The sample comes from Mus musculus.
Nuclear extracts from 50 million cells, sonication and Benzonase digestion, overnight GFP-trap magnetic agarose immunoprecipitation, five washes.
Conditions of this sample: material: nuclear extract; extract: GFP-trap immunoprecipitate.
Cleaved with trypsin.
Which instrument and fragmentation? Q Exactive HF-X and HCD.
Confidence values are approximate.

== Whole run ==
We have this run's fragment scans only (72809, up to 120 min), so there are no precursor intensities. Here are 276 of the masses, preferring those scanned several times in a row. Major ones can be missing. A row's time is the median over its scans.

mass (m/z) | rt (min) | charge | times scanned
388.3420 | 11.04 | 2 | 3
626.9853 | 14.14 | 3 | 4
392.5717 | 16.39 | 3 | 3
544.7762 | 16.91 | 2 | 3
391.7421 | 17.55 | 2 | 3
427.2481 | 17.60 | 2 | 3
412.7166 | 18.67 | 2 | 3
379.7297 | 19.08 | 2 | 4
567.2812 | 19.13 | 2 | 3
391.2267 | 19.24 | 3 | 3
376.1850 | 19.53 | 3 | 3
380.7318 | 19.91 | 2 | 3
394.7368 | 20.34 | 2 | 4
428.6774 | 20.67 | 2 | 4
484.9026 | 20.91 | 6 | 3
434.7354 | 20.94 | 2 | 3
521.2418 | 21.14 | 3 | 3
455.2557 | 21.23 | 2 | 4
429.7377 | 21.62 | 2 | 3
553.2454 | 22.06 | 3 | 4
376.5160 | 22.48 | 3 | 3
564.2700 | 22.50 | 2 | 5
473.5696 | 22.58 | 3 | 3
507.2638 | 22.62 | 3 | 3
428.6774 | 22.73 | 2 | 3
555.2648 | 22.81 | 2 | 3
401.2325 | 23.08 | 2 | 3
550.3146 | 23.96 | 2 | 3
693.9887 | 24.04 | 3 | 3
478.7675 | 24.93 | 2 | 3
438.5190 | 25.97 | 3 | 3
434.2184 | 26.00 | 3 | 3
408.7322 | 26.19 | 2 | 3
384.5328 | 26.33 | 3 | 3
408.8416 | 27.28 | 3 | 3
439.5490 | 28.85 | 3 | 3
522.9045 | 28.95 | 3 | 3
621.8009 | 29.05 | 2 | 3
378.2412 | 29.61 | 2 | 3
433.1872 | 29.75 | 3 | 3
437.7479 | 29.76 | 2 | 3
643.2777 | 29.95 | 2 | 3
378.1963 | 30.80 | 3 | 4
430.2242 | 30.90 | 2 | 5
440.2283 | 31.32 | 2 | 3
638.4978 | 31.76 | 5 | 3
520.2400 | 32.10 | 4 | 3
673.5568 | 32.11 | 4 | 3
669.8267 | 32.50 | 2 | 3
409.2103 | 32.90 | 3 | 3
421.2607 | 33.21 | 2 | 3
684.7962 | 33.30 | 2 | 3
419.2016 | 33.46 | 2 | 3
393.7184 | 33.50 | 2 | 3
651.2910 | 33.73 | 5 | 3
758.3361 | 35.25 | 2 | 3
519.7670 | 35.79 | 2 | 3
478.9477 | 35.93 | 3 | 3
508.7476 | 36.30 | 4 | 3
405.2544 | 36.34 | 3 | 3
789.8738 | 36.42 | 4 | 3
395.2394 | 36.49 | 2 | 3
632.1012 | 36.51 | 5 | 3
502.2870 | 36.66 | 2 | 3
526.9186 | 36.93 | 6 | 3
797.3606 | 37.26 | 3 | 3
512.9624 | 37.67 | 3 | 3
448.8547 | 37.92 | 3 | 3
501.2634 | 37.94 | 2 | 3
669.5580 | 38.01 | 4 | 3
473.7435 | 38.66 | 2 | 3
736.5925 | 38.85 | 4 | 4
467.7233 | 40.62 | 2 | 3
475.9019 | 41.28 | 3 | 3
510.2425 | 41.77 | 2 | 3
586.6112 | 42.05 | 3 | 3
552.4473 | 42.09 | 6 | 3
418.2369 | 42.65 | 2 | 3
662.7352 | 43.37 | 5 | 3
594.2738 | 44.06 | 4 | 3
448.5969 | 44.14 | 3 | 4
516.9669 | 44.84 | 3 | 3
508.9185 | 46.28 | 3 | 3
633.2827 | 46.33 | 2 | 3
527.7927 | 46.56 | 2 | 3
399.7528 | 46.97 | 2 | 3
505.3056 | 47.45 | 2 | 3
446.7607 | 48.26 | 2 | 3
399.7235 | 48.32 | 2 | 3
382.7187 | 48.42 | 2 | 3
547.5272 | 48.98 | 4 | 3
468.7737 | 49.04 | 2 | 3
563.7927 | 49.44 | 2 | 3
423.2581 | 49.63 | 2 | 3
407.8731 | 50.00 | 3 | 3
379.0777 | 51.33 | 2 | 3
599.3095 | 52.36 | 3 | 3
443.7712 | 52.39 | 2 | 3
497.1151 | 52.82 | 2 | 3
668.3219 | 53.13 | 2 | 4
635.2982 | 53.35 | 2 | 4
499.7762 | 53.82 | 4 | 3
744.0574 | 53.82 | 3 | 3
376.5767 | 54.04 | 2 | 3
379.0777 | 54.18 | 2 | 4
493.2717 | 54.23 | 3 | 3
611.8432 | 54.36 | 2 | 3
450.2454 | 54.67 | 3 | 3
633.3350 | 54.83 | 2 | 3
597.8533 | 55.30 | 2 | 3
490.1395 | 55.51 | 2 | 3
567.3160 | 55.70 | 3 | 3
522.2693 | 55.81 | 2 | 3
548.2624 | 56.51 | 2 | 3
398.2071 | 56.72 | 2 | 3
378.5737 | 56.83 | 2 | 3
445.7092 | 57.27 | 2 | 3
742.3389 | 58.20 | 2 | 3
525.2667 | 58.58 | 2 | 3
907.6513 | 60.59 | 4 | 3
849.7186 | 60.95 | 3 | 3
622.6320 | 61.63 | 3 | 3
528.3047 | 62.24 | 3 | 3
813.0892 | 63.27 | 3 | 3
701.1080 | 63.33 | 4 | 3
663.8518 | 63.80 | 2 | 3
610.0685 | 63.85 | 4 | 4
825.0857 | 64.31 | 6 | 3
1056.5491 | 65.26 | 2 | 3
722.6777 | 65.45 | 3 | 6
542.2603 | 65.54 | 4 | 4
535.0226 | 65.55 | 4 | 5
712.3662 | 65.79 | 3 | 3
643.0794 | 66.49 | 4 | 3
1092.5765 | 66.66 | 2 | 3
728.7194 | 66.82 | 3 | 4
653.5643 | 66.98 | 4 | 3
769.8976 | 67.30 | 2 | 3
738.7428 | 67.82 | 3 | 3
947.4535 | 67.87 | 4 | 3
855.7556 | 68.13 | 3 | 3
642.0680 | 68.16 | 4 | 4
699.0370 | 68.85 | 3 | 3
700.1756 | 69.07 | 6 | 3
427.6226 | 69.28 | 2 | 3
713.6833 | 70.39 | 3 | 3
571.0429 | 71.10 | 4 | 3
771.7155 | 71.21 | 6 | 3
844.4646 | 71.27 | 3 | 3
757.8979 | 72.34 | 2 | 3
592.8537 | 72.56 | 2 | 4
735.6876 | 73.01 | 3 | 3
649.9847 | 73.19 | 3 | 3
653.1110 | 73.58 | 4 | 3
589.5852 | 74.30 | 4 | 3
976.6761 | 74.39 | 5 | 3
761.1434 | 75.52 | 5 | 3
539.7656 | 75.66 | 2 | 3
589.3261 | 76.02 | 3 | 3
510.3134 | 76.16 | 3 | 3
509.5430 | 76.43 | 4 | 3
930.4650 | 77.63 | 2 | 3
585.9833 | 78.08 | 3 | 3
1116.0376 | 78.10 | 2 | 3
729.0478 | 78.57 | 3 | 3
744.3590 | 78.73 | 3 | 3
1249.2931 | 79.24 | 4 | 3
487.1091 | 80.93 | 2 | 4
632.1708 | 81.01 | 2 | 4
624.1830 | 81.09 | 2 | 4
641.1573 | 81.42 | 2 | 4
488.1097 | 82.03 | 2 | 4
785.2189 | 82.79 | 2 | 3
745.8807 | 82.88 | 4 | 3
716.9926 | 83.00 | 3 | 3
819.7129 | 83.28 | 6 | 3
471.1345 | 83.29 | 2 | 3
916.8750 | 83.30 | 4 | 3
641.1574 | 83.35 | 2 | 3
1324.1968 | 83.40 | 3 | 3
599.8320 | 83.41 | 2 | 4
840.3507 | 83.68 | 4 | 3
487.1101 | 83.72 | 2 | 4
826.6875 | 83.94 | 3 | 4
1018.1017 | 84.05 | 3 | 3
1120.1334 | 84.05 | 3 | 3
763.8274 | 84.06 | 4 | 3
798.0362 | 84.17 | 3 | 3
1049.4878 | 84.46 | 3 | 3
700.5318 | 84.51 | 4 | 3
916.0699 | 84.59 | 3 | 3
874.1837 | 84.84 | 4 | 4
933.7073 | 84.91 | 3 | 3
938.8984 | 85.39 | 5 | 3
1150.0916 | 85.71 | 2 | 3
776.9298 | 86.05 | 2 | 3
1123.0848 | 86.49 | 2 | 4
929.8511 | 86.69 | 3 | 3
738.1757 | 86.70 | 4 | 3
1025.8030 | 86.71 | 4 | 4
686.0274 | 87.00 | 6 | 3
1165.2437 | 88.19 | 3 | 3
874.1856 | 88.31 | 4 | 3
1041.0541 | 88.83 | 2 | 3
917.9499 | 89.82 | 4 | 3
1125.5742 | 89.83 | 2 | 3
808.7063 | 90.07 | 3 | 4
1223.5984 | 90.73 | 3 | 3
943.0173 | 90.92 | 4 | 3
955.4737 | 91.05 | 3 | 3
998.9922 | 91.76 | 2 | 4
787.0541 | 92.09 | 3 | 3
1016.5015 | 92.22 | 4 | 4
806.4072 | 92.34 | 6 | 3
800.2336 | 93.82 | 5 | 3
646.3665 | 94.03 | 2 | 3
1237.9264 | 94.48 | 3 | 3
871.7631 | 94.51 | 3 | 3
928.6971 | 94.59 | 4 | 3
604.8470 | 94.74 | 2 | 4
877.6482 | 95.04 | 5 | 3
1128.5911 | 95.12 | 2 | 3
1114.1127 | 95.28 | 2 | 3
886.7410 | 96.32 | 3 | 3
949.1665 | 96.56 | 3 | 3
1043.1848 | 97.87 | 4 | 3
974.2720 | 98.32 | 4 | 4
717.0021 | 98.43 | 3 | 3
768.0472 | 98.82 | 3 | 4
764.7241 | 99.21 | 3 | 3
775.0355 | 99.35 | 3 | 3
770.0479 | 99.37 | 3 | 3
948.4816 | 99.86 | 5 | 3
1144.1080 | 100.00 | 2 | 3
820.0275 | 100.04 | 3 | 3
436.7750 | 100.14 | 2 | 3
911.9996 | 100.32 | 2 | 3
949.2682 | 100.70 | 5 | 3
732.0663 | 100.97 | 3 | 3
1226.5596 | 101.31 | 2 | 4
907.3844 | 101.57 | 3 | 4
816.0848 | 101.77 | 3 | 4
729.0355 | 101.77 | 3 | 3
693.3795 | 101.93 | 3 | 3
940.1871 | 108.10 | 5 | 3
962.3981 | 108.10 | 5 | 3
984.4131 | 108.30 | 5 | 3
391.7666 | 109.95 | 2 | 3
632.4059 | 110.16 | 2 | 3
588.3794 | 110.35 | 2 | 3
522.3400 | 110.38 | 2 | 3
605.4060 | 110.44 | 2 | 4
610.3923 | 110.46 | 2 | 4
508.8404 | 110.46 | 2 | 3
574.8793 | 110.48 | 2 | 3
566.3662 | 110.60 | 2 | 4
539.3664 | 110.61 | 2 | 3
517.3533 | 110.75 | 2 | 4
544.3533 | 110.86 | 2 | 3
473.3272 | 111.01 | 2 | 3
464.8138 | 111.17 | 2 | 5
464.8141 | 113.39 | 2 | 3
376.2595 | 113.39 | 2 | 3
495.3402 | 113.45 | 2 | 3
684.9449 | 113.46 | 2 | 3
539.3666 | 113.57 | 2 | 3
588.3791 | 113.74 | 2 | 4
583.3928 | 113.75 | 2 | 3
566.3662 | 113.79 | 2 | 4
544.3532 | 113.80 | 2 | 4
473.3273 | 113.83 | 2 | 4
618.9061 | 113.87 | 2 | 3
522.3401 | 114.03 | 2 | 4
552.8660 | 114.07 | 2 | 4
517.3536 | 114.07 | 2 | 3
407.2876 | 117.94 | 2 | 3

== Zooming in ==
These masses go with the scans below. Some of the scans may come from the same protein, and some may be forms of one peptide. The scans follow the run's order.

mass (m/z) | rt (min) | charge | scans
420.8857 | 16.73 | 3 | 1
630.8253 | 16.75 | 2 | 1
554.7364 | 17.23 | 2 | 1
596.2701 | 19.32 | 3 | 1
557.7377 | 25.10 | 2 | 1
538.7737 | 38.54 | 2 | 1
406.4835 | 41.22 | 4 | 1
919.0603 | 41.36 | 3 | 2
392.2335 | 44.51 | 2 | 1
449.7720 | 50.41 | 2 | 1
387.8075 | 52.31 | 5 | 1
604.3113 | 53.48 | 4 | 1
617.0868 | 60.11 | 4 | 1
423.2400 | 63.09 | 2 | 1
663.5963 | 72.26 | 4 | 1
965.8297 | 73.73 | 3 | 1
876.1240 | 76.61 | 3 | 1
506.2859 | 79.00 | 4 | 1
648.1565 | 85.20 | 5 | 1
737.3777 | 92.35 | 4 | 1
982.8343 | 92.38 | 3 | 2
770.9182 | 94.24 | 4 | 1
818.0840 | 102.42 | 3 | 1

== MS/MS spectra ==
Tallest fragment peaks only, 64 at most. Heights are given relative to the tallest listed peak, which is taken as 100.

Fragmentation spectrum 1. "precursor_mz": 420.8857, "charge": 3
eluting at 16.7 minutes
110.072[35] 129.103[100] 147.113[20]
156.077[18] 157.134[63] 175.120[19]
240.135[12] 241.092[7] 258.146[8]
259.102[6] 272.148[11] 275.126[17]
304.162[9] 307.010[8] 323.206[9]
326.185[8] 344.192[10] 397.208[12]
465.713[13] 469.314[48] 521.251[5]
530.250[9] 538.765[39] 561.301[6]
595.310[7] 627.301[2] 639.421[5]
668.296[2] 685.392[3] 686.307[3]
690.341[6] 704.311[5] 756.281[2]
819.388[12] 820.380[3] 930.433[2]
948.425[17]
Suggested sequence: ALKEEEEKER (0.99)
Protein: Ribonucleoside-diphosphate reductase large subunit (Rrm1, P07742)
Assignments: 157.134 a2 | 175.120 y1 | 272.148 y4-H2O++ | 304.162 y2 | 397.208 y9+++ | 465.713 y7-H2O++ | 530.250 y8-NH3++ | 538.765 y8++ | 561.301 y4 | 595.310 y9++ | 690.341 y5 | 819.388 y6 | 948.425 y7

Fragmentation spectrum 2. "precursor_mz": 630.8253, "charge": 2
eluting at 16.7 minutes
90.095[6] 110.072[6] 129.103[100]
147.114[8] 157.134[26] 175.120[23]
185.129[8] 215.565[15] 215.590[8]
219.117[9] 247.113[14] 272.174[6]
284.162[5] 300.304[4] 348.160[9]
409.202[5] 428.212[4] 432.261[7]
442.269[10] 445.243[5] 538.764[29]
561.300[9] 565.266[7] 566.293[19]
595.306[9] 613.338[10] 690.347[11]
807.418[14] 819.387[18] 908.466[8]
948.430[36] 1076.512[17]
Same neutral mass as scan 1, in a different charge state and at about the same time. The peaks in common include that scan's y1, y4, y5, y6, y7, y8++ and y9++.
Suggested sequence: ALKEEEEKER (0.99)
Protein: Ribonucleoside-diphosphate reductase large subunit (Rrm1, P07742)
Assignments: 157.134 a2 | 175.120 y1 | 185.129 b2 | 432.261 y3 | 442.269 b4 | 538.764 y8++ | 561.300 y4 | 595.306 y9++ | 690.347 y5 | 819.387 y6 | 948.430 y7 | 1076.512 y8

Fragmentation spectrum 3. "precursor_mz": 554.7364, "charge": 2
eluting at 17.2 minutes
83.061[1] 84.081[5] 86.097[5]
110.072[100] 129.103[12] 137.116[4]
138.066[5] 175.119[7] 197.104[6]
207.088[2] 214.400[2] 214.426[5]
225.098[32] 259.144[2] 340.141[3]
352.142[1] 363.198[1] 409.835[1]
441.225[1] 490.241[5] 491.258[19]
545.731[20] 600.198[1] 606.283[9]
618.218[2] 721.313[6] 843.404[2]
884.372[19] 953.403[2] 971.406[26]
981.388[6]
Suggested sequence: HSYDDGASTR (0.99)
Protein: Zinc finger CCCH domain-containing protein 14 (Zc3h14, Q8BJ05)
Assignments: 110.072 imm(H) | 175.119 y1 | 197.104 a2 | 207.088 b2-H2O | 225.098 b2 | 259.144 y2-NH3 | 363.198 y3 | 491.258 y5 | 545.731 prec-H2O++ | 600.198 b5-H2O | 606.283 y6 | 618.218 b5 | 721.313 y7 | 884.372 y8 | 953.403 y9-H2O | 971.406 y9

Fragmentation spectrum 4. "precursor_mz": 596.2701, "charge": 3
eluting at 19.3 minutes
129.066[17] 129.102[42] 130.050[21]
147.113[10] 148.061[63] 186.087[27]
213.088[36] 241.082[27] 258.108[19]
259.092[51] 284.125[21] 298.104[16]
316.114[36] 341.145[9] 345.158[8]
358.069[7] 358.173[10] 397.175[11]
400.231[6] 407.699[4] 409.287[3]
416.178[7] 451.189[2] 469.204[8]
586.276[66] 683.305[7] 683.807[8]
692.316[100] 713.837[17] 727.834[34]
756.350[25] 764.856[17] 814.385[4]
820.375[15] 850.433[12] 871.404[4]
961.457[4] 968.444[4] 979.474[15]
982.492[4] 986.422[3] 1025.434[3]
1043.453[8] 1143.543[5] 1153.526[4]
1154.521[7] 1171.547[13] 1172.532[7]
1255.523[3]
Suggested sequence: KGDDQNRQTGAPDAGQE (0.90)
Protein: T-complex protein 1 subunit gamma (Cct3, P80318)
Assignments: 129.066 GA internal | 130.050 y1-H2O | 148.061 y1 | 186.087 GQ internal | 213.088 PD internal | 258.108 y2-H2O | 259.092 y2-NH3 | 284.125 b3-NH3 | 316.114 y3-NH3 | 341.145 GAPD internal | 358.173 QTGA internal | 407.699 b7++ | 416.178 b4 | 469.204 PDAGQ internal | 586.276 b11++ | 683.305 b13-H2O++ | 683.807 b13-NH3++ | 692.316 b13++ | 727.834 b14++ | 756.350 b15++ | 814.385 b7 | 820.375 b16++ | 1153.526 b11-H2O | 1154.521 b11-NH3 | 1171.547 b11

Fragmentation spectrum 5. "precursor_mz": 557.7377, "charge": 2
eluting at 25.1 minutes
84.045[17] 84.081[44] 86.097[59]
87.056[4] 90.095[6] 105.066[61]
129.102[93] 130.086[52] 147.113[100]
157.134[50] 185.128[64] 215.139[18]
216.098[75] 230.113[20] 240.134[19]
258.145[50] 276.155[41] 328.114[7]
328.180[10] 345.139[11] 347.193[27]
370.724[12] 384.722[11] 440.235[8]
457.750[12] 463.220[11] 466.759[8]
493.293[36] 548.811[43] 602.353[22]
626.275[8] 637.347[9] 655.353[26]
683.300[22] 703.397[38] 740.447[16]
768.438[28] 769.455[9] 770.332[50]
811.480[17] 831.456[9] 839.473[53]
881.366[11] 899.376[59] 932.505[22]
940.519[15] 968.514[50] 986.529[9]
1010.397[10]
Suggested sequence: SQESGYYDR[Label:13C(6)15N(4)] (0.99)
Protein: Matrin-3 (Matr3, Q8K310)
Assignments: 84.045 imm(E-H2O) | 185.128 y1 | 216.098 b2 | 328.114 b3-NH3 | 345.139 b3 | 463.220 y3 | 626.275 y4 | 683.300 y5 | 770.332 y6 | 881.366 y7-H2O | 899.376 y7 | 1010.397 y8-NH3

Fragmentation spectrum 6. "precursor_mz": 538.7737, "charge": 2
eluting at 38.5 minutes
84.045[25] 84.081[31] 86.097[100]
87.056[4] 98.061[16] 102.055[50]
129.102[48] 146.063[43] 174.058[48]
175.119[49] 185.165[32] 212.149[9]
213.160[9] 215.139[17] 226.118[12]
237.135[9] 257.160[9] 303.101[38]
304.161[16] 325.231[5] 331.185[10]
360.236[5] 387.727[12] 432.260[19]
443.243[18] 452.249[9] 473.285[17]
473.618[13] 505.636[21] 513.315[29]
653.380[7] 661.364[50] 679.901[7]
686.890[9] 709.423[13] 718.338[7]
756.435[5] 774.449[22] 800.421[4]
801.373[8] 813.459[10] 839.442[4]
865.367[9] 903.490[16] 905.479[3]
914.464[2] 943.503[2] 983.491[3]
Suggested sequence: [Acetyl]-MELTQKER (0.99)
Protein: HAUS augmin-like complex subunit 5 (Haus5, Q9D786)
Assignments: 84.045 imm(E-H2O) | 84.081 imm(K-NH3) | 86.097 imm(L/I) | 102.055 imm(E) | 146.063 a1 | 174.058 b1 | 175.119 y1 | 215.139 LT internal | 257.160 QK internal | 303.101 b2 | 304.161 y2 | 331.185 y5++ | 387.727 y6++ | 432.260 y3 | 443.243 y7-H2O++ | 452.249 y7++ | 661.364 y5 | 756.435 y6-H2O | 774.449 y6 | 903.490 y7

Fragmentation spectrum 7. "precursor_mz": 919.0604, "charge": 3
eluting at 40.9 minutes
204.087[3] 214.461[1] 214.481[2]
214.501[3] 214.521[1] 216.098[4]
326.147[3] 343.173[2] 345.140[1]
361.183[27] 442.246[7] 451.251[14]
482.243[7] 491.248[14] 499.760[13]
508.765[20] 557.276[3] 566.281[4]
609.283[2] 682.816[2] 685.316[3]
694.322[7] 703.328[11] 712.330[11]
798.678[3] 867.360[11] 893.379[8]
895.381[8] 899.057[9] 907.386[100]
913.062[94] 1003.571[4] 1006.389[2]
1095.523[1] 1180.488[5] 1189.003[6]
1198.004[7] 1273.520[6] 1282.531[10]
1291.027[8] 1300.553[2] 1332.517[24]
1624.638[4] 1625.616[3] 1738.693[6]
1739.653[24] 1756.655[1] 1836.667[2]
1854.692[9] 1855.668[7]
Suggested sequence: SQESGYYDRMDYEDDRLRDGER (0.90)
Protein: Matrin-3 (Matr3, Q8K310)
Assignments: 216.098 b2 | 343.173 y3-H2O | 345.140 b3 | 361.183 y3 | 442.246 y7-H2O++ | 451.251 y7++ | 499.760 y8-H2O++ | 508.765 y8++ | 557.276 y9-H2O++ | 566.281 y9++ | 703.328 y11-H2O++ | 712.330 y11++ | 913.062 prec-H2O+++ | 1189.003 b19-H2O++ | 1198.004 b19++ | 1282.531 b21-NH3++ | 1291.027 b21++ | 1332.517 b11 | 1624.638 b13 | 1739.653 b14 | 1836.667 b15-H2O | 1854.692 b15

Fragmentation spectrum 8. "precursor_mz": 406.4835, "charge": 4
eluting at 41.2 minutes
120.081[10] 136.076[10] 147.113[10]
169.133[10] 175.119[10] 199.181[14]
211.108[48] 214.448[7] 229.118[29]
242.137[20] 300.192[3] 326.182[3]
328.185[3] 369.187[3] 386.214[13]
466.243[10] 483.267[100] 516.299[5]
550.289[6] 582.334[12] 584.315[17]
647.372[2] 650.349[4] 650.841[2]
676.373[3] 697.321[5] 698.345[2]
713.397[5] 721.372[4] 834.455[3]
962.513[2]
Suggested sequence: ILPSIHQLHPTNPR (0.80) or ILPSIHQLHTPNPR (0.15)
Protein: HAUS augmin-like complex subunit 5 (Haus5, Q9D786), if the peptide is right
Assignments under the best match: 175.119 y1 | 199.181 a2 | 369.187 y3-NH3 | 386.214 y3 | 466.243 SIHQ internal | 550.289 y9++ | 584.315 y5 | 650.349 y11++ | 676.373 b12++ | 721.372 y6 | 834.455 y7 | 962.513 y8

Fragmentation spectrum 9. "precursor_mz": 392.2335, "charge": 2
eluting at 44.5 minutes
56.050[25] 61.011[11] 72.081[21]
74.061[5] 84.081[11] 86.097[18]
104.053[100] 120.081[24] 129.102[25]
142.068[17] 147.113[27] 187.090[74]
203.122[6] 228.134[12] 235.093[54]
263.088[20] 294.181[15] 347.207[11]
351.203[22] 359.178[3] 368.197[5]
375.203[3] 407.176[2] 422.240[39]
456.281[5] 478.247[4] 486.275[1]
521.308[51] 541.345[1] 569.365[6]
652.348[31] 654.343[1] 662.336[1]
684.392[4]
Suggested sequence: VDLAVTR[Label:13C(6)15N(4)] (0.70)
Protein: RNA-binding protein 28 (Rbm28, Q8CGC6), if the peptide is right
Assignments: 72.081 imm(V) | 74.061 imm(T) | 86.097 imm(L/I) | 456.281 y4 | 569.365 y5 | 684.392 y6

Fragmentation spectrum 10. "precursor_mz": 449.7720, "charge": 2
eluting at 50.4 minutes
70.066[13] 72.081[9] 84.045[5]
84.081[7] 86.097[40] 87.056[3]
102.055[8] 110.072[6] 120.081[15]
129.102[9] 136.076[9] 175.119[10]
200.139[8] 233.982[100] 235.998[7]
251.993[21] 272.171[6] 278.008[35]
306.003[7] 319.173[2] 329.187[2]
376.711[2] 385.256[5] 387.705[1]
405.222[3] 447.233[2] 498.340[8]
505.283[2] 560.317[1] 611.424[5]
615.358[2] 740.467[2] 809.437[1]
Suggested sequence: ASELLLPR (0.99)
Protein: HAUS augmin-like complex subunit 5 (Haus5, Q9D786)
Assignments: 70.066 imm(P) | 84.045 imm(E-H2O) | 86.097 imm(L/I) | 102.055 imm(E) | 175.119 y1 | 272.171 y2 | 385.256 y3 | 498.340 y4 | 611.424 y5 | 740.467 y6

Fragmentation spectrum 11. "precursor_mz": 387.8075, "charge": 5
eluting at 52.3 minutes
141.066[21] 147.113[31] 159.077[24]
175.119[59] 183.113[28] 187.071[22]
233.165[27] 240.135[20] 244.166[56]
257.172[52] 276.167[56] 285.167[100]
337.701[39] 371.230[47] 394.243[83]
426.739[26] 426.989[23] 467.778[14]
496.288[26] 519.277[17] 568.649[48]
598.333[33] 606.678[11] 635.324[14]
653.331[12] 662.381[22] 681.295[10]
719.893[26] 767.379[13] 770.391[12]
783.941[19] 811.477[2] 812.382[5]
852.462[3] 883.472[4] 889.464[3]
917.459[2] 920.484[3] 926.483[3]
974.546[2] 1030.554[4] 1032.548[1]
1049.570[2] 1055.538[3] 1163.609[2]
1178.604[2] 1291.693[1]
Suggested sequence: RGAPPSSNIEDFHGLLPK (0.90)
Protein: Matrin-3 (Matr3, Q8K310)
Assignments: 147.113 y1 | 244.166 y2 | 257.172 a3 | 285.167 b3 | 519.277 y9-H2O++ | 635.324 b7-H2O | 653.331 b7 | 767.379 b8 | 811.477 y7

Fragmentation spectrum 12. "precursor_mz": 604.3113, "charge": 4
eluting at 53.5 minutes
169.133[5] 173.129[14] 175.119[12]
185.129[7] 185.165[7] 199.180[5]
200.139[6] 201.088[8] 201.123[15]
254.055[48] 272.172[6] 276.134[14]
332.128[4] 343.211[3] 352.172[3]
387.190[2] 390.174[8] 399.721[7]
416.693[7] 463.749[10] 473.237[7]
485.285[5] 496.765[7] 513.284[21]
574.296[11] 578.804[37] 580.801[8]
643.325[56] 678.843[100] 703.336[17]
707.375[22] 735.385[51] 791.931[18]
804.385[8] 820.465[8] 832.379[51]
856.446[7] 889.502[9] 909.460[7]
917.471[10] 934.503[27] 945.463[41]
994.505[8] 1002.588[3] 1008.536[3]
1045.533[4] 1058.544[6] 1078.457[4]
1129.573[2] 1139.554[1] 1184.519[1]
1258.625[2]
Suggested sequence: TRTSQEELLAEMVQGQNRAPR (0.99)
Protein: Zinc finger CCCH domain-containing protein 14 (Zc3h14, Q8BJ05)
Assignments: 175.119 y1 | 185.129 LA internal | 201.088 AE internal | 272.172 y2 | 332.128 AEM internal | 343.211 y3 | 352.172 b6++ | 399.721 y7++ | 416.693 b7++ | 463.749 y8++ | 473.237 b8++ | 513.284 y9++ | 574.296 b5 | 578.804 y10++ | 643.325 y11++ | 678.843 y12++ | 703.336 b6 | 735.385 y13++ | 791.931 y14++ | 804.385 a7 | 832.379 b7 | 856.446 y15++ | 909.460 y8-NH3 | 917.471 a8 | 945.463 b8 | 1008.536 y9-NH3 | 1058.544 b9 | 1258.625 b11

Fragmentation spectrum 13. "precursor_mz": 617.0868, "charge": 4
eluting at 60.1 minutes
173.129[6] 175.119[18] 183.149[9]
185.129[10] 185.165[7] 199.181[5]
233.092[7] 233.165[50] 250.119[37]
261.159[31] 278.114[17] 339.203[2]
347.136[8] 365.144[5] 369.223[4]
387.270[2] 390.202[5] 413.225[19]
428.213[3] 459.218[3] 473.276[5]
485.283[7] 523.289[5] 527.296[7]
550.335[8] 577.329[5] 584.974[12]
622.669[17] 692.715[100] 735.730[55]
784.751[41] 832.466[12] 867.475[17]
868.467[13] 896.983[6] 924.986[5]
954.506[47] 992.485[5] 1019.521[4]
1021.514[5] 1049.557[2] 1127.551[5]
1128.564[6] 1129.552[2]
Suggested sequence: IFEPILGEGRAESVLLRGDHTR (0.90)
Protein: DNA polymerase delta catalytic subunit (Pold1, P52431)
Assignments: 175.119 y1 | 233.165 a2 | 261.159 b2 | 390.202 b3 | 413.225 y3 | 577.329 y10++ | 584.974 y16+++ | 622.669 y17+++ | 692.715 y19+++ | 735.730 y20+++ | 784.751 y21+++ | 924.986 y17-NH3++

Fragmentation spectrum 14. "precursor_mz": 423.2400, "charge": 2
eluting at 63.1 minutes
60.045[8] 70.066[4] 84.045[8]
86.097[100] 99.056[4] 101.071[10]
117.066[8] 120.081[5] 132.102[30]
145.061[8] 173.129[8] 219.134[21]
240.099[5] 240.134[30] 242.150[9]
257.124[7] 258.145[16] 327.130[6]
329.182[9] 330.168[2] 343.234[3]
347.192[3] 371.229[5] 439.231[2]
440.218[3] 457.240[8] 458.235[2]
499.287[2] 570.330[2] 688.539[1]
Suggested sequence: GSLLQQSL (0.99)
Protein: Mitochondrial import inner membrane translocase subunit Tim23 (Timm23, Q9WTQ8)
Assignments: 60.045 imm(S) | 84.045 imm(Q-NH3) | 86.097 imm(L/I) | 101.071 imm(Q) | 117.066 a2 | 132.102 y1 | 145.061 b2 | 219.134 y2 | 240.134 b3-H2O | 242.150 LQ internal | 257.124 QQ internal | 258.145 b3 | 329.182 y3-H2O | 330.168 y3-NH3 | 343.234 a4 | 347.192 y3 | 371.229 b4 | 457.240 y4-H2O | 499.287 b5

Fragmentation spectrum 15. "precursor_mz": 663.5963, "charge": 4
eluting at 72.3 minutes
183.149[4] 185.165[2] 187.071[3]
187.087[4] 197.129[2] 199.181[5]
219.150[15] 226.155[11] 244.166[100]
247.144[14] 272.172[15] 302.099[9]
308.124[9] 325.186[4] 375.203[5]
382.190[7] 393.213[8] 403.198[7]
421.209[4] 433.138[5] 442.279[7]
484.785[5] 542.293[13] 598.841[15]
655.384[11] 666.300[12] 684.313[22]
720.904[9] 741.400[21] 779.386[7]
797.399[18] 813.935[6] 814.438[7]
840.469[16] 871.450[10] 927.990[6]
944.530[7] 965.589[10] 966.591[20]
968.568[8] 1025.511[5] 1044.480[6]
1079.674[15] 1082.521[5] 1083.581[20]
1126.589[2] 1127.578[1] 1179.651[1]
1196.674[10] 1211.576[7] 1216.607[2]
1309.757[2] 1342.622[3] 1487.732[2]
Suggested sequence: MHLSNTLLDGEMIIDKVNGQAVPR (0.99)
Protein: mRNA-capping enzyme (Rngtt, O55236)
Assignments: 187.071 GE internal | 197.129 VP internal | 272.172 y2 | 302.099 DGE internal | 382.190 b3 | 433.138 DGEM internal | 442.279 y4 | 484.785 y9++ | 598.841 y11++ | 655.384 y12++ | 666.300 b6-H2O | 684.313 b6 | 720.904 y13++ | 741.400 y7 | 779.386 b7-H2O | 797.399 b7 | 813.935 y15++ | 814.438 y15++ isotope | 840.469 y8 | 871.450 y16++ | 927.990 y17++ | 968.568 y9 | 1025.511 b9 | 1082.521 b10 | 1083.581 y10 | 1126.589 y21-H2O++ | 1179.651 y11-NH3 | 1196.674 y11 | 1211.576 b11 | 1309.757 y12 | 1342.622 b12

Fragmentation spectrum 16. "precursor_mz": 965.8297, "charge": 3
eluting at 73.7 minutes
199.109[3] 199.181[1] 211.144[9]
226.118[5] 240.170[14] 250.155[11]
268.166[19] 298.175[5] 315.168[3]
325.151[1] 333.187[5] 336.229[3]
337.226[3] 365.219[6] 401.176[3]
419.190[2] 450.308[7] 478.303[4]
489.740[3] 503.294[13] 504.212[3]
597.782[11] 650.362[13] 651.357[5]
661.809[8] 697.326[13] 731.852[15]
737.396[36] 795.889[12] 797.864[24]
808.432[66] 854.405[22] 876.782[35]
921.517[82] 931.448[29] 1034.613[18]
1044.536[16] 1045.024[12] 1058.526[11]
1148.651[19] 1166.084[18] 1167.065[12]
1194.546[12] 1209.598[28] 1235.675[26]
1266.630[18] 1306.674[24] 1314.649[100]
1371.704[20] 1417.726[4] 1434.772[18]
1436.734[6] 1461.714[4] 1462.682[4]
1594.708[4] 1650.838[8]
Suggested sequence: GPLPLSSQHRGDTDQASNILASFGLSAR (0.99)
Protein: Matrin-3 (Matr3, Q8K310)
Assignments: 211.144 PL internal | 240.170 a3 | 250.155 b3-H2O | 268.166 b3 | 298.175 PLS internal | 315.168 SNI internal | 333.187 y3 | 337.226 a4 | 365.219 b4 | 401.176 QASN internal | 450.308 a5 | 478.303 b5 | 503.294 y5 | 650.362 y6 | 737.396 y7 | 808.432 y8 | 876.782 y25+++ | 921.517 y9 | 931.448 b18++ | 1034.613 y10 | 1044.536 b20++ | 1058.526 y20++ | 1148.651 y11 | 1166.084 y22++ | 1209.598 y23++ | 1235.675 y12 | 1314.649 y25++ | 1434.772 y14 | 1461.714 b14 | 1650.838 y16

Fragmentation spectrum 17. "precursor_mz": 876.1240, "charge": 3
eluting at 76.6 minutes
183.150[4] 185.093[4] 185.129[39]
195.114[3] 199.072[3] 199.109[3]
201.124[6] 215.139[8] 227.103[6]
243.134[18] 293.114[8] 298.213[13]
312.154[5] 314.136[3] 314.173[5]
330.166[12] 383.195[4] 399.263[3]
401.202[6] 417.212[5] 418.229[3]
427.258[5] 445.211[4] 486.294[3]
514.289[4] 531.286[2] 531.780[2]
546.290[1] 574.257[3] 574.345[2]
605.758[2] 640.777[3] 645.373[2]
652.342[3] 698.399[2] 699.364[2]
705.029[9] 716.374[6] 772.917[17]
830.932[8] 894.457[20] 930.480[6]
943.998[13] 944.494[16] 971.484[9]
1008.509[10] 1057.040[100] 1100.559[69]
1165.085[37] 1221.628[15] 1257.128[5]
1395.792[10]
Suggested sequence: LALESPEVQDLQLEREMALATNR (0.99)
Protein: Vacuolar protein sorting-associated protein 37C (Vps37c, Q8R105)
Assignments: 185.093 SP internal | 185.129 b2 | 199.109 PE-CO internal | 215.139 LE-CO internal | 227.103 PE internal | 243.134 LE internal | 298.213 b3 | 312.154 LES-H2O internal | 314.136 ESP internal | 314.173 ALE internal | 330.166 LES internal | 399.263 a4 | 401.202 ALES internal | 427.258 b4 | 445.211 EMAL internal | 486.294 a5 | 514.289 b5 | 531.286 y9++ | 645.373 y6 | 652.342 y11++ | 716.374 y12++ | 772.917 y13++ | 894.457 y15++ | 943.998 y16++ | 944.494 y16++ isotope | 1008.509 y17++ | 1057.040 y18++ | 1100.559 y19++ | 1165.085 y20++ | 1221.628 y21++ | 1257.128 y22++

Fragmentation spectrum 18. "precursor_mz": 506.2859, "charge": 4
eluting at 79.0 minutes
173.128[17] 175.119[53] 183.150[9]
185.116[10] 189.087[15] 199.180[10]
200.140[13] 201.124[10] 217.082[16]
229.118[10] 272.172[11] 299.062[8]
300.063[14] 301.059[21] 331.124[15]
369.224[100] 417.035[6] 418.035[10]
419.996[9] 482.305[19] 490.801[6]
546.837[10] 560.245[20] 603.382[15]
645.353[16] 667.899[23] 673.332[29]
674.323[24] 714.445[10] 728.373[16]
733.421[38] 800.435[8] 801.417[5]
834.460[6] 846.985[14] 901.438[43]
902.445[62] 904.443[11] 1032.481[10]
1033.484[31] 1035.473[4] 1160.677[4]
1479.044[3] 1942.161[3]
Suggested sequence: ISENLMEIIKPYFLRR (0.90)
Protein: DNA excision repair protein ERCC-6-like (Ercc6l, Q8BHK9)
Assignments: 173.128 a2 | 175.119 y1 | 201.124 b2 | 331.124 SEN internal | 546.837 y8++ | 603.382 y9++ | 667.899 y10++ | 733.421 y11++ | 834.460 y6-NH3 | 846.985 y13++

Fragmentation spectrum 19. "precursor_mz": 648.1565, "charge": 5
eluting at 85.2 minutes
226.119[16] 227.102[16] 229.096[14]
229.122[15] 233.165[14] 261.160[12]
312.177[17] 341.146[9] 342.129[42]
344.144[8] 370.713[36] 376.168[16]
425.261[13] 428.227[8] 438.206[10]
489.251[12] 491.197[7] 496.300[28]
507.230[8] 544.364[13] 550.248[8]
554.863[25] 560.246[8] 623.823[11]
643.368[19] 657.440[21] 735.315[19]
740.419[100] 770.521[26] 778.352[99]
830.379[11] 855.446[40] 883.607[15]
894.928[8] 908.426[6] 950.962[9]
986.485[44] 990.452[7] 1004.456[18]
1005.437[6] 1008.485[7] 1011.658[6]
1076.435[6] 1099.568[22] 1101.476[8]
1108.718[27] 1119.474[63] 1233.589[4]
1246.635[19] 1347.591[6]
Suggested sequence: DLDELSRYPEDKITPENLPQILLQLKR (0.90)
Protein: Matrin-3 (Matr3, Q8K310)
Assignments: 229.122 b2 | 344.144 b3 | 544.364 y4 | 554.863 y9++ | 657.440 y5 | 770.521 y6 | 883.607 y7 | 1008.485 b17++ | 1011.658 y8 | 1108.718 y9
Probable second peptide in the scan: FMRDVEPEDPMFLMDPFAIHR, 4+, precursor 649.06. Ions: 312.177 y2 | 425.261 y3 | 496.300 y4 | 550.248 b4 | 643.368 y5 | 740.419 y6 | 778.352 b6 | 855.446 y7 | 986.485 y8 | 1099.568 y9 | 1119.474 b9 | 1246.635 y10

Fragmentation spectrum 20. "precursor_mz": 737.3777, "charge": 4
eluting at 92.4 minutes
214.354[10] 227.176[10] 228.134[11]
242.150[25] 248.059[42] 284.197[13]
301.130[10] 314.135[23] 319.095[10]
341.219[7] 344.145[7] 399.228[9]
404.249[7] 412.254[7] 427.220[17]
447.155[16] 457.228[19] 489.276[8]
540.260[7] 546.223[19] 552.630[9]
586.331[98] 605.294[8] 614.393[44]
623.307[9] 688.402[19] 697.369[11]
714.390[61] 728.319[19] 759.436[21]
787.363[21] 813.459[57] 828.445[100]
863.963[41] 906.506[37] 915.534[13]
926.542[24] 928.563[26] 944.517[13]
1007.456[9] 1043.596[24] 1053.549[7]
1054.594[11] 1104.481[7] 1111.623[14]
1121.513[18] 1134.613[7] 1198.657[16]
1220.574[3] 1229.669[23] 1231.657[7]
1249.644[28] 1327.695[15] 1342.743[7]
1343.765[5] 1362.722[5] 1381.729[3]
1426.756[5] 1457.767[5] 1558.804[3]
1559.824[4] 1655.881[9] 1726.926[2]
Suggested sequence: GILQYDMWNVAPTDLWDWKPLKEK (0.99)
Protein: Ribonucleoside-diphosphate reductase large subunit (Rrm1, P07742)
Assignments: 284.197 b3 | 314.135 PTD internal | 404.249 y3 | 412.254 b4 | 427.220 PTDL internal | 552.630 y13+++ | 614.393 y5 | 828.445 y13++ | 863.963 y14++ | 928.563 y7 | 1007.456 b8 | 1043.596 y8 | 1104.481 b9-NH3 | 1121.513 b9 | 1220.574 b10 | 1229.669 y9 | 1342.743 y10 | 1457.767 y11 | 1558.804 y12 | 1655.881 y13 | 1726.926 y14

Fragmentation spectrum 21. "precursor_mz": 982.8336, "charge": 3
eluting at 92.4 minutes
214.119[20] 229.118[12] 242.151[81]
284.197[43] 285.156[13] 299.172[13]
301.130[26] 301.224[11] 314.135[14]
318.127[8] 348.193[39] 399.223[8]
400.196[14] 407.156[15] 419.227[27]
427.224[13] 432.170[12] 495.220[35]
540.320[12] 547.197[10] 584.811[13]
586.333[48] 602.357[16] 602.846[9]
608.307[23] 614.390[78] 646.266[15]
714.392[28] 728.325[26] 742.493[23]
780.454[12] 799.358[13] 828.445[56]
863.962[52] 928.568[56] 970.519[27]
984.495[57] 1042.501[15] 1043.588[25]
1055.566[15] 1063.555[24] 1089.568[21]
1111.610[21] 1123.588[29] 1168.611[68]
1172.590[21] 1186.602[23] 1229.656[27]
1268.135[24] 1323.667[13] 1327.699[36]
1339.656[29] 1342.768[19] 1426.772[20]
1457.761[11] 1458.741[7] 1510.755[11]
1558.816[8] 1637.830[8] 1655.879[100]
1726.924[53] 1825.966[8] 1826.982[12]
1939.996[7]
Same neutral mass as scan 20, in a different charge state and at about the same time. Shared peaks include scan 20's y9, y10, y11, y12, y13, y13++, y14 and y14++.
Suggested sequence: GILQYDMWNVAPTDLWDWKPLKEK (0.99)
Protein: Ribonucleoside-diphosphate reductase large subunit (Rrm1, P07742)
Assignments: 214.119 NV internal | 229.118 DL internal | 242.151 LQ internal | 284.197 b3 | 285.156 NVA internal | 301.130 WN internal | 314.135 PTD internal | 318.127 MW internal | 400.196 WNV internal | 407.156 QYD internal | 432.170 MWN internal | 547.197 DMWN internal | 614.390 y5 | 728.325 PTDLWD internal | 742.493 y6 | 828.445 y13++ | 863.962 y14++ | 928.568 y7 | 970.519 y16++ | 1043.588 y8 | 1063.555 y17++ | 1186.602 y19++ | 1229.656 y9 | 1268.135 y20++ | 1342.768 y10 | 1457.761 y11 | 1558.816 y12 | 1655.879 y13 | 1726.924 y14 | 1825.966 y15 | 1826.982 y15 isotope | 1939.996 y16

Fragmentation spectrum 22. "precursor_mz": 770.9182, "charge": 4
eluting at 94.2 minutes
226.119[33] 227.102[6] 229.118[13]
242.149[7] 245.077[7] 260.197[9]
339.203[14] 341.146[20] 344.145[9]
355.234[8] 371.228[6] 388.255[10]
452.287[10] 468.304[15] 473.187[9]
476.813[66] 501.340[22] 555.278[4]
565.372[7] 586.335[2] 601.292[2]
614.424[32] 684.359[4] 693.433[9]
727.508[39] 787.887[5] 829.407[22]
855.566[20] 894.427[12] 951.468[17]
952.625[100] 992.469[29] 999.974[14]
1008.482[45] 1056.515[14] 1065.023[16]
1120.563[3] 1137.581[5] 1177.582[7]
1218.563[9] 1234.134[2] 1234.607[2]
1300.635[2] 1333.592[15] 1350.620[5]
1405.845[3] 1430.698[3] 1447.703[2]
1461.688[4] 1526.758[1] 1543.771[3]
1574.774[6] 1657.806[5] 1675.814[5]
Compared with scan 19, this peptide measures about 156.10 Da lighter. Shared peaks include that scan's b2, b3 and b17++. Shifted by that mass: that scan's y4 to 388.255 (y3 here), y5 to 501.340 (y4 here), y6 to 614.424 (y5 here), y7 to 727.508 (y6 here), y8 to 855.566 (y7 here).
Suggested sequence: DLDELSRYPEDKITPENLPQILLQLK (0.99)
Protein: Matrin-3 (Matr3, Q8K310)
Assignments: 226.119 PQ internal | 227.102 PE internal | 229.118 b2 | 242.149 QI internal | 245.077 DE internal | 260.197 y2 | 339.203 LPQ internal | 341.146 PEN internal | 344.145 b3 | 355.234 QIL internal | 371.228 y3-NH3 | 388.255 y3 | 452.287 LPQI internal | 468.304 y8-NH3++ | 473.187 b4 | 476.813 y8++ | 501.340 y4 | 565.372 PQILL internal | 614.424 y5 | 684.359 PEDKIT internal | 693.433 PQILLQ internal | 727.508 y6 | 787.887 b13++ | 829.407 b7 | 855.566 y7 | 951.468 b16++ | 952.625 y8 | 992.469 b8 | 999.974 b17-NH3++ | 1008.482 b17++ | 1056.515 b18-NH3++ | 1065.023 b18++ | 1177.582 b20++ | 1218.563 b10 | 1333.592 b11 | 1405.845 y12 | 1461.688 b12 | 1574.774 b13 | 1657.806 b14-H2O | 1675.814 b14

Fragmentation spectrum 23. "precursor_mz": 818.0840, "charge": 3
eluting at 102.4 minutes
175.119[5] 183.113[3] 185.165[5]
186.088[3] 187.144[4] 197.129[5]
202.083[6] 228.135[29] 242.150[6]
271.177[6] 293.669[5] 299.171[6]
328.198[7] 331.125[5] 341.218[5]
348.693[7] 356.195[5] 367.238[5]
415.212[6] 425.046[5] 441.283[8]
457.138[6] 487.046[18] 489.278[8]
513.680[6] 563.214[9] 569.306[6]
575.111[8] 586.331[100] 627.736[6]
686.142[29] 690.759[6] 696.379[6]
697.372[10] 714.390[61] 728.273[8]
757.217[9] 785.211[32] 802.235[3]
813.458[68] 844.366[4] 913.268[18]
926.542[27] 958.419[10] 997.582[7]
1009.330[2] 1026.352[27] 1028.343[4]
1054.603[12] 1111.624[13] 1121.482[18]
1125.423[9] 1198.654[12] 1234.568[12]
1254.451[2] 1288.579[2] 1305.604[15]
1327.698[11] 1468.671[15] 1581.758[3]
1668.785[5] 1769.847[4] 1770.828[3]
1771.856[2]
Suggested sequence: GGLAGLTLTSLYALYNNWEHMK (0.99)
Protein: a variant or close relative of Mitochondrial import inner membrane translocase subunit Tim23 (Timm23, Q9WTQ8)
Assignments: 228.135 b3 | 271.177 a4 | 299.171 b4 | 328.198 a5 | 356.195 b5 | 415.212 y3 | 958.419 y7 | 1121.482 y8 | 1234.568 y9 | 1288.579 y10-NH3 | 1305.604 y10 | 1468.671 y11 | 1581.758 y12 | 1668.785 y13 | 1769.847 y14

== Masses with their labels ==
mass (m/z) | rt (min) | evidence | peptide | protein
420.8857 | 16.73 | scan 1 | ALKEEEEKER | Rrm1
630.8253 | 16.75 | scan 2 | ALKEEEEKER | Rrm1
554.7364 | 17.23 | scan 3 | HSYDDGASTR | Zc3h14
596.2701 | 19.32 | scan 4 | KGDDQNRQTGAPDAGQE | Cct3
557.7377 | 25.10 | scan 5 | SQESGYYDR[Label:13C(6)15N(4)] | Matr3
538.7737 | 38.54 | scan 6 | [Acetyl]-MELTQKER | Haus5
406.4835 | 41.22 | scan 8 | ILPSIHQLHPTNPR (uncertain) | Haus5, if the peptide is right
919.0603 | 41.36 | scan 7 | SQESGYYDRMDYEDDRLRDGER | Matr3
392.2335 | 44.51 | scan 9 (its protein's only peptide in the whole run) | VDLAVTR[Label:13C(6)15N(4)] (uncertain) | Rbm28, if the peptide is right (rests on one peptide)
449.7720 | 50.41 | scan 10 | ASELLLPR | Haus5
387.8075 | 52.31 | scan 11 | RGAPPSSNIEDFHGLLPK | Matr3
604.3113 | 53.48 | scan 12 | TRTSQEELLAEMVQGQNRAPR | Zc3h14
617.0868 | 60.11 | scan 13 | IFEPILGEGRAESVLLRGDHTR | Pold1
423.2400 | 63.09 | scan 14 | GSLLQQSL | Timm23
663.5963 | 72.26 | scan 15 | MHLSNTLLDGEMIIDKVNGQAVPR | Rngtt
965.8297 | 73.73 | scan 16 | GPLPLSSQHRGDTDQASNILASFGLSAR | Matr3
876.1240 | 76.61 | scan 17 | LALESPEVQDLQLEREMALATNR | Vps37c
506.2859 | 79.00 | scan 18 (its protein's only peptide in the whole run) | ISENLMEIIKPYFLRR | Ercc6l (rests on one peptide)
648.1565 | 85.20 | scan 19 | DLDELSRYPEDKITPENLPQILLQLKR | Matr3
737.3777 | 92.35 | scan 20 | GILQYDMWNVAPTDLWDWKPLKEK | Rrm1
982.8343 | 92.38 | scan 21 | GILQYDMWNVAPTDLWDWKPLKEK | Rrm1
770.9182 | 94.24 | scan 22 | DLDELSRYPEDKITPENLPQILLQLK | Matr3
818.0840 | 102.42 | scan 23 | GGLAGLTLTSLYALYNNWEHMK | a variant or close relative of Timm23

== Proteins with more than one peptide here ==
- Scans 1, 2, 20 and 21: 2 peptides of Ribonucleoside-diphosphate reductase large subunit (Rrm1, P07742). These scans cover residues 564-587 and 763-772 of its 792 residues.
- Scans 3 and 12: 2 peptides of Zinc finger CCCH domain-containing protein 14 (Zc3h14, Q8BJ05). These scans cover residues 145-154 and 387-407 of its 735 residues.
- Scans 5, 7, 11, 16, 19 and 22: 6 peptides of Matrin-3 (Matr3, Q8K310). These scans cover residues 93-147, 208-229 and 270-287 of its 846 residues.
- Scans 6 and 10: 2 peptides of HAUS augmin-like complex subunit 5 (Haus5, Q9D786). These scans cover residues 1-8 and 507-514 of its 619 residues. Scan 8 may belong here too.
- Scans 14 and 23: 2 peptides of Mitochondrial import inner membrane translocase subunit Tim23 (Timm23, Q9WTQ8) or of its close relatives.